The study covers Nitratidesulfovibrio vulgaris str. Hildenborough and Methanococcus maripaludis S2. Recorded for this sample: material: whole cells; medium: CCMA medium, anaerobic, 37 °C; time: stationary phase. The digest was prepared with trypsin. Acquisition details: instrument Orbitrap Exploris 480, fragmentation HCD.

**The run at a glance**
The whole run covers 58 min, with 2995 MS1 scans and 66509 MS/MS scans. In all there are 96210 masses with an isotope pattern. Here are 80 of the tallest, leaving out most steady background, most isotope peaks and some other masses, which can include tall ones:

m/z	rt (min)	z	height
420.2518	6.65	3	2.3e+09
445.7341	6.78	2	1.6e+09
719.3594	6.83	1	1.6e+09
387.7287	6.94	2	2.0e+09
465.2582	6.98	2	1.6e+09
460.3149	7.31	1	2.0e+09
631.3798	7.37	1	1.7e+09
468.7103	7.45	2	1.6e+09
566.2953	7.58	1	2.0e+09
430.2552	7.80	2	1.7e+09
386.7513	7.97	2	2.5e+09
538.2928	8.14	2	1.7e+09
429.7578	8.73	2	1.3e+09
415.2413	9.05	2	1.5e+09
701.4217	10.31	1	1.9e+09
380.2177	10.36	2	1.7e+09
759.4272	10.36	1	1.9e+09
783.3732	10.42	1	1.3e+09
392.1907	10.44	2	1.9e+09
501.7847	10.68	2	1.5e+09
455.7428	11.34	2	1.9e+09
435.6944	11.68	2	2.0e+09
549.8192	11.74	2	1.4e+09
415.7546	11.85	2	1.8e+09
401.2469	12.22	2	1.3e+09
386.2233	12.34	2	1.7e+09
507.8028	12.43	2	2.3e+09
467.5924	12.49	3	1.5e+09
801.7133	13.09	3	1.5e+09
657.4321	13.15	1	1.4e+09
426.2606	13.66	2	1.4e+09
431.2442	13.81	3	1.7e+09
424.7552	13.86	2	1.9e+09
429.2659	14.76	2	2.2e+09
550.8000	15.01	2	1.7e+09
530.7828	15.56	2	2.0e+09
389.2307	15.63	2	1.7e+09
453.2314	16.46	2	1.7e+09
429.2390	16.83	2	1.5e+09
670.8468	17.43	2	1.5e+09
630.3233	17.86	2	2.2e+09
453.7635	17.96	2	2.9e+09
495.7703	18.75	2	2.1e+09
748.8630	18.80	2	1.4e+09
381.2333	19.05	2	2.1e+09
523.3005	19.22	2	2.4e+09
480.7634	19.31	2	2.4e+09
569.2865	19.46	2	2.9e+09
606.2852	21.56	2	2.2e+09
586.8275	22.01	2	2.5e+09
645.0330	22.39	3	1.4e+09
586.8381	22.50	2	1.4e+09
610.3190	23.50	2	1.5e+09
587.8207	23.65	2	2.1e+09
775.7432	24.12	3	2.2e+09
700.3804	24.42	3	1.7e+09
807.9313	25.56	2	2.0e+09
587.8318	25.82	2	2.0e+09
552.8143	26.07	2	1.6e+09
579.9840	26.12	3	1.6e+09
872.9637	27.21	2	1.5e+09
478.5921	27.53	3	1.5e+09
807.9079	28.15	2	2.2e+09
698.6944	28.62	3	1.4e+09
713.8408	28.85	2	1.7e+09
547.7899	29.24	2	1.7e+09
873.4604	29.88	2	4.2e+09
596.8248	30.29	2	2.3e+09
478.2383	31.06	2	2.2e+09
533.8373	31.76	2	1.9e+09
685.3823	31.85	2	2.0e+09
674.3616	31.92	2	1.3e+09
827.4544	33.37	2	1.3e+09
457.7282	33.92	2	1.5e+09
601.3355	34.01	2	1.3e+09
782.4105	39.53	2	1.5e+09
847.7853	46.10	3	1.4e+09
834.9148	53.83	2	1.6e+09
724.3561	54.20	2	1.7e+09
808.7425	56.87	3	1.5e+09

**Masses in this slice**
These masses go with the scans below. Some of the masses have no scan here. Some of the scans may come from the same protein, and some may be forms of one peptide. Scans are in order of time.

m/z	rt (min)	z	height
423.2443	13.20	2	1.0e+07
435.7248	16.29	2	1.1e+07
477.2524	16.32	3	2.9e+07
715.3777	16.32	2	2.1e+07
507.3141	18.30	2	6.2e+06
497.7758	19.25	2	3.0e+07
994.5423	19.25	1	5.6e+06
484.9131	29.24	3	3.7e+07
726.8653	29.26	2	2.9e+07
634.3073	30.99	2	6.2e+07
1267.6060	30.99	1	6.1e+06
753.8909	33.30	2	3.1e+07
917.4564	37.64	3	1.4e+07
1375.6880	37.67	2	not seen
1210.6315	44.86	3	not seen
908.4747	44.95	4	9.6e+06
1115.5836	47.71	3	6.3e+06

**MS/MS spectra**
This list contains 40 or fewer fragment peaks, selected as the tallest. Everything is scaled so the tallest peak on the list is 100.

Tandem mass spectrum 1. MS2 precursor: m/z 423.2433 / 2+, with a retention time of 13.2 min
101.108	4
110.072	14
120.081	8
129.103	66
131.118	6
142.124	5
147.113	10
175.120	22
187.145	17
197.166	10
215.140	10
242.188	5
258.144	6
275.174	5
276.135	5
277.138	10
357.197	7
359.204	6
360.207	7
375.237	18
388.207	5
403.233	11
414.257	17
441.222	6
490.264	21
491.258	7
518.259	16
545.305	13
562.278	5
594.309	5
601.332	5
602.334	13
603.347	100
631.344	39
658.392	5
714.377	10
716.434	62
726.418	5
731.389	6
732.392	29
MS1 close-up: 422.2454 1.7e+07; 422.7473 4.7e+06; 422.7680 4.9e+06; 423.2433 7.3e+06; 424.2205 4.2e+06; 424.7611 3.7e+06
Annotated peaks:
y_1 +K 147.11
y_2 +Q 275.17
y_4 +GA 403.23
y_5 +D 518.26
y_6 +L 631.34
y_7 +T 732.39
b_2 +LT 215.14
y_1-18 129.10
y_2-17 258.14
y_7-18 714.38
a_2 187.15
imm K 101.11
Match: LTLDGAQK
Probability: 99%

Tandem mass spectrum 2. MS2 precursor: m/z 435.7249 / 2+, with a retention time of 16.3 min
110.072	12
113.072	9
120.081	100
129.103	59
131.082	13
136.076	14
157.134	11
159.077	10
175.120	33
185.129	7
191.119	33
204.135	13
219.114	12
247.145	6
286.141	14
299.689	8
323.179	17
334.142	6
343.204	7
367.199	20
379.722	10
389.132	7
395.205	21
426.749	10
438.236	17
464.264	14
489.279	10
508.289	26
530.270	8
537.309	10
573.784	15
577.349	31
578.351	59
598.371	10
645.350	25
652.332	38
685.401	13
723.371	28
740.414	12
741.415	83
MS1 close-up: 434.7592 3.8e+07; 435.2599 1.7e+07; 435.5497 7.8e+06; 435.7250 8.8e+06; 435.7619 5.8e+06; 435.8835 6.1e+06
Annotated peaks:
y_2 +GK 204.14
y_3 +Y 367.20
y_4 +A 438.24
y_5 +V 537.31
y_6 +D 652.33
y_7 +A 723.37
b_2 +FA 219.11
b_3 +D 334.14
y_1-18 129.10
a_2 191.12
int. ADV 286.14
imm F 120.08
imm Y 136.08
Match: FADVAYGK
Probability: 99%

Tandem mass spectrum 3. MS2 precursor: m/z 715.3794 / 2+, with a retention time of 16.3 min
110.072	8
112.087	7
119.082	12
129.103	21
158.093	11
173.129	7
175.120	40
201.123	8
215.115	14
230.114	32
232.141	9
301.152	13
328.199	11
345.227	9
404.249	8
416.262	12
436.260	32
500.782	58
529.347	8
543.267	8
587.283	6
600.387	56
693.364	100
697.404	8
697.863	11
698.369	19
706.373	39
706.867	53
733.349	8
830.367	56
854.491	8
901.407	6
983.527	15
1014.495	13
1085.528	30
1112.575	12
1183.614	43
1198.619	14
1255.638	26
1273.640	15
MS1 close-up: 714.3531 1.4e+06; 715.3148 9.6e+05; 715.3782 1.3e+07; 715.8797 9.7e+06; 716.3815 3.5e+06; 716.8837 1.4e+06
Annotated peaks:
y_1 +R 175.12
y_2 +G 232.14
y_3 +L 345.23
y_4 +A 416.26
y_5 +L 529.35
y_6 +A 600.39
y_8^2 +RD 436.26
y_9^2 +E 500.78
b_2 +TQ 230.11
b_3 +A 301.15
b_7 830.37
b_8 +A 901.41
b_9 +L 1014.50
b_10 +A 1085.53
b_10^2 543.27
b_11 +L 1198.62
b_12 +G 1255.64
y_1-17 158.09
y_2-17 215.12
y_3-17 328.20
y_7-18 697.40
y_8-17 854.49
y_9-17 983.53
y_10-17 1112.58
y_11-17 1183.61
precursor-18^2 706.37
precursor-17^2 706.87
imm R-17 112.09
Match: TQAEERDALALGR
Probability: 99%

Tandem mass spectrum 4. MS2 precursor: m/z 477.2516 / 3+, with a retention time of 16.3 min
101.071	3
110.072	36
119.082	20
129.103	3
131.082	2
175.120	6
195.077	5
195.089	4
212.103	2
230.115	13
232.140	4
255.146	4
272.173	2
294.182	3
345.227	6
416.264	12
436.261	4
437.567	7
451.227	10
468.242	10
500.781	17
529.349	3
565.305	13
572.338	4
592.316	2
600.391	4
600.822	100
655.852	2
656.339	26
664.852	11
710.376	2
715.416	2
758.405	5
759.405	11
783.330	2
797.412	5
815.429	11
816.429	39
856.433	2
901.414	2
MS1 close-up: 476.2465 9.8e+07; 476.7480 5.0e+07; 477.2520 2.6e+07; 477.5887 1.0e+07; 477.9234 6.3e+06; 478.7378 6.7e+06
The same neutral mass as scan 3, at another charge and at about the same time. Recurring here: scan 3's y_1, y_2, y_3, y_4, y_5, y_6, y_8^2 and y_9^2.
Annotated peaks:
y_1 +R 175.12
y_2 +G 232.14
y_3 +L 345.23
y_4 +A 416.26
y_5 +L 529.35
y_6 +A 600.39
y_7 +D 715.42
y_8^2 +R 436.26
y_9^2 +E 500.78
y_10^2 +E 565.31
y_11^2 +A 600.82
y_12^2 +Q 664.85
b_2 +TQ 230.12
b_8 901.41
y_11-17^2 592.32
y_12-18^2 655.85
y_12-17^2 656.34
b_2-18 212.10
imm Q 101.07
Match: TQAEERDALALGR
Probability: 99%

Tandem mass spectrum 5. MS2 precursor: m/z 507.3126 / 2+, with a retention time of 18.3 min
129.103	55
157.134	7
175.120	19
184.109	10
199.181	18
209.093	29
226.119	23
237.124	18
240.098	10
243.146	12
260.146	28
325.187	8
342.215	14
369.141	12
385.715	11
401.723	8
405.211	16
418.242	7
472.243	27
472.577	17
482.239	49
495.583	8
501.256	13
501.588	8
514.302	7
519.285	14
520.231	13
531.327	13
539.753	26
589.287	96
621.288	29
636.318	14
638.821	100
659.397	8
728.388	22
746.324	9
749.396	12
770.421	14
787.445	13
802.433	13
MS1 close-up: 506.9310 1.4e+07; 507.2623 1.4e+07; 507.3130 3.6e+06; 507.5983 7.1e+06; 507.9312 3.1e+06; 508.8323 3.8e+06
Annotated peaks:
y_5 659.40
y_6 +Q 787.45
y_6-17 770.42
y_6-17^2 385.72
a_2 199.18
Match: IIQYVLKH
Probability: 90%

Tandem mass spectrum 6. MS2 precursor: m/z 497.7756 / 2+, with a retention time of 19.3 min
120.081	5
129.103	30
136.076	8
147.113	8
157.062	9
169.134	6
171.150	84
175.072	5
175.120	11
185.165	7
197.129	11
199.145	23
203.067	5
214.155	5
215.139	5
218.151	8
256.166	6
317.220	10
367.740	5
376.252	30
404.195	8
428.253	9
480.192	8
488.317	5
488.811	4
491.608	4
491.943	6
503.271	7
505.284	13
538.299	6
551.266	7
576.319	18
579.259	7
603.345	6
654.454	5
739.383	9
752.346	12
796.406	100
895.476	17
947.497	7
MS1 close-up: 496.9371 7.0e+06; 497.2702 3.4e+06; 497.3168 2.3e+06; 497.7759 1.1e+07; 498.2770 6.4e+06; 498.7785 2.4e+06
Annotated peaks:
y_1 +K 147.11
y_2 +A 218.15
y_3 +V 317.22
y_5 +GM 505.28
y_6 +A 576.32
y_7 +Y 739.38
y_8 +G 796.41
y_9 +V 895.48
b_2 +VV 199.15
b_3 +G 256.17
y_1-18 129.10
a_2 171.15
imm Y 136.08
Match: VVGYAGMVAK
Probability: 99%

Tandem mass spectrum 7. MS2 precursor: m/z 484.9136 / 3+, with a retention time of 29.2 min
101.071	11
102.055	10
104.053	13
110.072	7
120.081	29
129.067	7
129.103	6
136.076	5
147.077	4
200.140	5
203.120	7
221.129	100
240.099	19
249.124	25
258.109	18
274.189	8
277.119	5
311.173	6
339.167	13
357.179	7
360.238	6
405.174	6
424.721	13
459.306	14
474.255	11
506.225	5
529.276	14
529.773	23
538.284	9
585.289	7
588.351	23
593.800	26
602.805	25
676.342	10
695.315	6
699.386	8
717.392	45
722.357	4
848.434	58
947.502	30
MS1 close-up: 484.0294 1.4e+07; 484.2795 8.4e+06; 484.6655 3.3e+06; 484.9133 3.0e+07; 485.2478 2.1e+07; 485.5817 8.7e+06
Annotated peaks:
y_3 +RGK 360.24
y_4 +V 459.31
y_5 +E 588.35
y_6 +E 717.39
y_7 +M 848.43
y_7^2 424.72
y_8 +V 947.50
y_8^2 474.26
y_9^2 +Q 538.28
y_10^2 +E 602.81
y_11^2 +F 676.34
b_2 +TF 249.12
b_4 +EQ 506.23
y_1-18 129.10
y_6-18 699.39
y_9-18^2 529.28
y_9-17^2 529.77
y_10-18^2 593.80
a_2 221.13
int. EQ-18 240.10
int. EQ 258.11
int. FE 277.12
int. EQV-18 339.17
int. EQV 357.18
imm Q 101.07
imm E 102.06
imm M 104.05
imm F 120.08
Match: TFEQVMEEVRGK
Probability: 99%

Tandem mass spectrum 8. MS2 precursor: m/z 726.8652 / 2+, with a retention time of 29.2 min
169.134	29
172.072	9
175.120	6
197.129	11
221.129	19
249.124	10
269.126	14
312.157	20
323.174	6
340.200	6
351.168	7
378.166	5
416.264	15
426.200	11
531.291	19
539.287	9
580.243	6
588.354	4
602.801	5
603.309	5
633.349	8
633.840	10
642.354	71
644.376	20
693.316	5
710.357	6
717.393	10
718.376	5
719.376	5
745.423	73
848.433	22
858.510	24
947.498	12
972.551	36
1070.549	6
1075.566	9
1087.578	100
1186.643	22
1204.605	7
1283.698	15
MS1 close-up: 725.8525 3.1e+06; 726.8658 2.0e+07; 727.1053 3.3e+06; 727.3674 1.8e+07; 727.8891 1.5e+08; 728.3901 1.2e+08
The same neutral mass as scan 7, in a different charge state and at about the same time. Recurring here: that scan's b_2, y_5, y_6, y_7, y_8 and y_10^2.
Annotated peaks:
y_5 588.35
y_6 +E 717.39
y_7 +M 848.43
y_8 +V 947.50
y_9 +Q 1075.57
y_10 +E 1204.61
y_10^2 602.80
b_2 +TF 249.12
b_3 +E 378.17
a_2 221.13
Match: TFEQVMEEVRGK
Probability: 99%

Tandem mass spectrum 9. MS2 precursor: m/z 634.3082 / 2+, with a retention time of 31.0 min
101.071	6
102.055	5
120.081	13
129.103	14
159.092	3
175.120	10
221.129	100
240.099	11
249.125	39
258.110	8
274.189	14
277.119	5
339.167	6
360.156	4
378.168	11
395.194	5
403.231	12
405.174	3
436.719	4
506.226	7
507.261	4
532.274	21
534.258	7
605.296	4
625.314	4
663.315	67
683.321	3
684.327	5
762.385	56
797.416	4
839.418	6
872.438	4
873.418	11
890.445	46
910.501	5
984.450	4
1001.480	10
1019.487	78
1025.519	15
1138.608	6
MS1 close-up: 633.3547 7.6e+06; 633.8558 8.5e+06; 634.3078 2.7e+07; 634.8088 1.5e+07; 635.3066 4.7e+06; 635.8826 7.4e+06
Against scan 8, this peptide measures about 185.11 Da lighter. The peaks in common include that scan's b_2 and b_3. Moved by the same mass: that scan's y_5 to 403.23 (y_3 here), y_6 to 532.27 (y_4 here), y_7 to 663.32 (y_5 here), y_8 to 762.39 (y_6 here), y_9 to 890.45 (y_7 here).
Annotated peaks:
y_1 +R 175.12
y_2 +V 274.19
y_3 +E 403.23
y_4 +E 532.27
y_5 +M 663.32
y_6 +V 762.39
y_7 +Q 890.45
y_8 +E 1019.49
b_2 +TF 249.13
b_3 +E 378.17
b_4 +Q 506.23
b_5 +V 605.30
y_7-18 872.44
y_7-17 873.42
y_7-18^2 436.72
y_8-18 1001.48
b_3-18 360.16
a_2 221.13
int. EQ-18 240.10
int. EQ 258.11
int. FE 277.12
imm Q 101.07
imm E 102.06
imm F 120.08
Match: TFEQVMEEVR
Probability: 99%

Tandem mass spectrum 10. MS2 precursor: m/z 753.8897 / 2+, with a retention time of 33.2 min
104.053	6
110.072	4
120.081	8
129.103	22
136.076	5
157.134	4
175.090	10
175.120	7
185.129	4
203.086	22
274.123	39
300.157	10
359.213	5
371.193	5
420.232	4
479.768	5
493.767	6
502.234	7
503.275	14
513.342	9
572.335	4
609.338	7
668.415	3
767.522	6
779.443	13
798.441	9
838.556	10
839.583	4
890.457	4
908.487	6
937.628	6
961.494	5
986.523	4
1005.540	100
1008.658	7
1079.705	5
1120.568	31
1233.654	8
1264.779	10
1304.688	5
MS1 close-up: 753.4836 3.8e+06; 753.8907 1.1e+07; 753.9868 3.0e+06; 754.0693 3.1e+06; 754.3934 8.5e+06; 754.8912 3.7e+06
Annotated peaks:
y_1 +R 175.12
y_5 609.34
y_7 +GL 779.44
y_8 +E 908.49
y_9 +P 1005.54
y_9^2 503.28
y_10 +D 1120.57
y_11 +L 1233.65
y_12 +A 1304.69
b_2 +MA 203.09
b_3 +A 274.12
b_5 +LD 502.23
a_2 175.09
int. AL-28 157.13
int. AL 185.13
int. ALD 300.16
int. AALD 371.19
imm M 104.05
imm Y 136.08
Match: MAALDPEGLYATVR
Probability: 99%
Likely co-fragmented peptide: KIGGAAAVAGVIPLLR (2+, m/z 753.49): b_8 668.42, y_7 767.52, y_8 838.56, y_9 937.63, y_10 1008.66, y_14 1264.78

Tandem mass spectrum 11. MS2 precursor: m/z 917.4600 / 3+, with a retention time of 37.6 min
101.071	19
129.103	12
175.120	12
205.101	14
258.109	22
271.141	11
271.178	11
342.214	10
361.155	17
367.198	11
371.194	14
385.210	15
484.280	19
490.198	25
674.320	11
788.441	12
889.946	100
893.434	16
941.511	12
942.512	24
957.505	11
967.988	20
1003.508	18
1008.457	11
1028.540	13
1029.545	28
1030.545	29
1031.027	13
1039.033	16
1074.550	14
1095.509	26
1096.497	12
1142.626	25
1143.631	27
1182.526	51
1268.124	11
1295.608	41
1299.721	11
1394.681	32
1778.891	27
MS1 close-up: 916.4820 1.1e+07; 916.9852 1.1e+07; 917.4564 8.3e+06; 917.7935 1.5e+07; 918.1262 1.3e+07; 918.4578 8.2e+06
Annotated peaks:
y_1 +R 175.12
y_7 893.43
y_8 +D 1008.46
y_10 +SS 1182.53
y_11 +L 1295.61
y_12 +V 1394.68
y_16 1778.89
y_16^2 889.95
y_18^2 +GV 967.99
y_19^2 +A 1003.51
y_20^2 +A 1039.03
y_21^2 +A 1074.55
b_3 +TMQ 361.16
b_4 +E 490.20
b_6 +LA 674.32
a_2 205.10
int. QE 258.11
int. AAAG 271.14
int. QEL 371.19
int. ELAA 385.21
int. PSSIV 484.28
imm Q 101.07
Match: TMQELAAAGVPSSIVLSSDMSHYVTR
Probability: 99%

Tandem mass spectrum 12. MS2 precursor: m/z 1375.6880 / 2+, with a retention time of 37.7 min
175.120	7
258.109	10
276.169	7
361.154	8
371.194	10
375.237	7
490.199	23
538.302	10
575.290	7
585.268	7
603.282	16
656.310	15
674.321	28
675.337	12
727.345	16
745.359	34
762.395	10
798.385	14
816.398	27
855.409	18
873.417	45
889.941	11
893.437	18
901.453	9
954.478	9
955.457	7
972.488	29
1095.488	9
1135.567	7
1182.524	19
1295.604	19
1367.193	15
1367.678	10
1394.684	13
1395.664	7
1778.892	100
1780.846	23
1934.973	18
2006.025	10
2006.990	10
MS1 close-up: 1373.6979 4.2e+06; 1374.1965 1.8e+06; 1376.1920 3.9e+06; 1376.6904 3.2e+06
Same neutral mass as scan 11, at another charge and at about the same time. Shared peaks include scan 11's b_6, y_1, y_7, y_10, y_11, y_12, y_16 and y_16^2.
Annotated peaks:
y_1 +R 175.12
y_2 +T 276.17
y_3 +V 375.24
y_4 +Y 538.30
y_6 +SH 762.40
y_7 +M 893.44
y_9 +SD 1095.49
y_10 +S 1182.52
y_11 +L 1295.60
y_12 +V 1394.68
y_16 1778.89
y_16^2 889.94
y_18 +GV 1934.97
y_19 +A 2006.03
b_3 +TMQ 361.15
b_4 +E 490.20
b_5 +L 603.28
b_6 +A 674.32
b_7 +A 745.36
b_8 +A 816.40
b_9 +G 873.42
b_10 +V 972.49
b_5-18 585.27
b_6-18 656.31
b_7-18 727.35
b_8-18 798.39
b_9-18 855.41
b_10-18 954.48
b_10-17 955.46
a_5 575.29
int. QE 258.11
int. QEL 371.19
Match: TMQELAAAGVPSSIVLSSDMSHYVTR
Probability: 99%

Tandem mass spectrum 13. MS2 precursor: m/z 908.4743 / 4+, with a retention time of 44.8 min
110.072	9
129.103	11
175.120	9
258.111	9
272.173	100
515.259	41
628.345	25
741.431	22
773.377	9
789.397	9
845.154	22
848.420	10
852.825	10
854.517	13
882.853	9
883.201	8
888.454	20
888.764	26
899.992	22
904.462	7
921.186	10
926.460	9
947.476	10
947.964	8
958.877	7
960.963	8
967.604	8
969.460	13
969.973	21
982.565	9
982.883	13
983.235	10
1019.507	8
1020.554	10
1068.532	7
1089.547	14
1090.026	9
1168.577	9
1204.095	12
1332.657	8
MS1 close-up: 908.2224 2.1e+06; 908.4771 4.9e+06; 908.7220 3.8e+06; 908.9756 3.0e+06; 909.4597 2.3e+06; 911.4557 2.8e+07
Annotated peaks:
y_1 +R 175.12
y_2 +P 272.17
y_5 +GAD 515.26
y_6 +L 628.35
y_7 +L 741.43
y_8 +L 854.52
y_9 +L 967.60
b_7 789.40
b_8 +V 888.45
b_9 +M 1019.51
b_18^2 969.46
b_18-17^2 960.96
int. QE 258.11
Match: ERFDAVAVMTATDVDKTSPAASAAQELLLLGADPR via the M+1 peak
Probability: 85%
Alternatives: anything else (15%)

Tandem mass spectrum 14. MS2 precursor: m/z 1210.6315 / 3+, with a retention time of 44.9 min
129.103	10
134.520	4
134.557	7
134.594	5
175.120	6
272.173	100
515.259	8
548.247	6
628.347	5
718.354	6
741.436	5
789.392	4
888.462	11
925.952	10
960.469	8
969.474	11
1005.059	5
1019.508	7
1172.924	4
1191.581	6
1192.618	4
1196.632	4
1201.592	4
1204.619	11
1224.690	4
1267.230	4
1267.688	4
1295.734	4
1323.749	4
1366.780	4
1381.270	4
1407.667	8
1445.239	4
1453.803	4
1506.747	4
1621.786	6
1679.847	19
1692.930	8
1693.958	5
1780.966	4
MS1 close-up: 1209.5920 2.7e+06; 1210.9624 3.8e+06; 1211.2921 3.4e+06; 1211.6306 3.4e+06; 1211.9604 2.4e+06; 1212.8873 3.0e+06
Annotated peaks:
y_1 +R 175.12
y_2 +P 272.17
y_5 +GAD 515.26
y_6 +L 628.35
y_7 +L 741.44
y_11 1224.69
y_12 +A 1295.73
y_13 +A 1366.78
y_14 +S 1453.80
y_17 +PAA 1692.93
y_20^2 +KTS 1005.06
b_4 548.25
b_6 +AV 718.35
b_7 +A 789.39
b_8 +V 888.46
b_9 +M 1019.51
b_11 +TA 1191.58
b_13 +TD 1407.67
b_14 +V 1506.75
b_17^2 +DKT 925.95
b_18^2 +S 969.47
b_28^2 1445.24
b_33^2 1679.85
b_18-18^2 960.47
precursor-18^3 1204.62
Match: ERFDAVAVMTATDVDKTSPAASAAQELLLLGADPR
Probability: 99%

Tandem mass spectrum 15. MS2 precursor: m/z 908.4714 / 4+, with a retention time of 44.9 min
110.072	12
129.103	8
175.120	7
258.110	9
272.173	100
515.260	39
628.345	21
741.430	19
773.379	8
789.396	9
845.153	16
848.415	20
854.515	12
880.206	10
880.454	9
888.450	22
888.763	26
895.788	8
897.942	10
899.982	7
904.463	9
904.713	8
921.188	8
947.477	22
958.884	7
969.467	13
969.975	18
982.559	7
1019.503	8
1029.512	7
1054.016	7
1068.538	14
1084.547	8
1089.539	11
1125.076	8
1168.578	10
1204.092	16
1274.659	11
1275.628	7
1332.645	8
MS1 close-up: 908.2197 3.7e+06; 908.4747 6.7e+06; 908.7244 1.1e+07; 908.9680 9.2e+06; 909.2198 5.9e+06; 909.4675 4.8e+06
Annotated peaks:
y_1 +R 175.12
y_2 +P 272.17
y_5 +GAD 515.26
y_6 +L 628.35
y_7 +L 741.43
y_8 +L 854.52
b_7 789.40
b_9 +VM 1019.50
b_18^2 969.47
int. QE 258.11
b_18^2 M+1 969.98
Match: ERFDAVAVMTATDVDKTSPAASAAQELLLLGADPR via the M+1 peak
Probability: 70%
Alternatives: ERFDAVAVMTATDVDKTSPAASAAQ(+0.98)ELLLLGADPR (20%)
The extra dalton could be deamidation or an isotope peak.

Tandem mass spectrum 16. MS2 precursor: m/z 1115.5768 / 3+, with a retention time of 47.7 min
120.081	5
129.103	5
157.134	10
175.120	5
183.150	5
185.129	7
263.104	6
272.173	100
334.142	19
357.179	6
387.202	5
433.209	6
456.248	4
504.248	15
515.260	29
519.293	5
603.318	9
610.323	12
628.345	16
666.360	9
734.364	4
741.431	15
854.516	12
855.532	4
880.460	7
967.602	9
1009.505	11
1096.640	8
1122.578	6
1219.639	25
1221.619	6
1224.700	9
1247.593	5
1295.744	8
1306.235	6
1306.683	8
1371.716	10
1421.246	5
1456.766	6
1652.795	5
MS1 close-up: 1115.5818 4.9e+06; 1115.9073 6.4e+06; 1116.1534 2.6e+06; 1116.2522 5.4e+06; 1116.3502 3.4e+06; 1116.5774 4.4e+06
Compared with scan 14, the neutral mass is about 285.16 Da lighter. Shared peaks include scan 14's y_1, y_2, y_5, y_6, y_7, y_11 and y_12.
Annotated peaks:
y_1 +R 175.12
y_2 +P 272.17
y_3 +D 387.20
y_5 +GA 515.26
y_6 +L 628.35
y_7 +L 741.43
y_8 +L 854.52
y_9 +L 967.60
y_10 +E 1096.64
y_11 +Q 1224.70
y_12 +A 1295.74
y_27^2 1371.72
y_28^2 +V 1421.25
y_29^2 +A 1456.77
b_2 +FD 263.10
b_3 +A 334.14
b_4 +V 433.21
b_5 +A 504.25
b_6 +V 603.32
b_7 +M 734.36
b_16 1652.80
int. DAVA 357.18
imm F 120.08
Match: FDAVAVMTATDVDKTSPAASAAQELLLLGADPR
Probability: 99%

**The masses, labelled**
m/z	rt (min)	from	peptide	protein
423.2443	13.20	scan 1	LTLDGAQK	secD
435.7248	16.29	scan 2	FADVAYGK	secD
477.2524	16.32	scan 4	TQAEERDALALGR	MEMO1 family protein DVU_2897 (Q727F8)
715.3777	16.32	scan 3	TQAEERDALALGR	MEMO1 family protein DVU_2897 (Q727F8)
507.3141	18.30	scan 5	IIQYVLKH	secD
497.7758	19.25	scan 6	VVGYAGMVAK	MEMO1 family protein DVU_2897 (Q727F8)
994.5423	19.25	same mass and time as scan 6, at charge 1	VVGYAGMVAK	MEMO1 family protein DVU_2897 (Q727F8)
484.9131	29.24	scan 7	TFEQVMEEVRGK	pyruvate carboxylase (A0A0H3A7S6)
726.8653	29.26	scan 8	TFEQVMEEVRGK	pyruvate carboxylase (A0A0H3A7S6)
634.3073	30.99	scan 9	TFEQVMEEVR	pyruvate carboxylase (A0A0H3A7S6)
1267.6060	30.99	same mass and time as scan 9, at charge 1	TFEQVMEEVR	pyruvate carboxylase (A0A0H3A7S6)
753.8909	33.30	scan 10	MAALDPEGLYATVR	MEMO1 family protein DVU_2897 (Q727F8)
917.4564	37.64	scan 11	TMQELAAAGVPSSIVLSSDMSHYVTR	MEMO1 family protein DVU_2897 (Q727F8)
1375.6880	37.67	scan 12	TMQELAAAGVPSSIVLSSDMSHYVTR	MEMO1 family protein DVU_2897 (Q727F8)
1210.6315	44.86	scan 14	ERFDAVAVMTATDVDKTSPAASAAQELLLLGADPR	pyruvate carboxylase (A0A0H3A7S6)
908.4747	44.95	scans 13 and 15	ERFDAVAVMTATDVDKTSPAASAAQELLLLGADPR via the M+1 peak	pyruvate carboxylase (A0A0H3A7S6)
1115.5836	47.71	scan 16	FDAVAVMTATDVDKTSPAASAAQELLLLGADPR	pyruvate carboxylase (A0A0H3A7S6)

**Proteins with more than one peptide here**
- Scans 1, 2 and 5: 3 peptides of Protein-export membrane protein SecD (secD, Q6LX30, Methanococcus maripaludis). These scans cover residues 139-154 and 381-388 of its 388 residues.
- Scans 3, 4, 6, 10, 11 and 12: 4 peptides of MEMO1 family protein DVU_2897 (DVU_2897, Q727F8, Nitratidesulfovibrio vulgaris). These scans cover residues 219-271 and 316-325 of its 329 residues.
- Scans 7, 8, 9, 13, 14, 15 and 16: 4 peptides of pyruvate carboxylase (Dvul_1328, A0A0H3A7S6, Nitratidesulfovibrio vulgaris). These scans cover residues 5-16 and 36-70 of its 1234 residues.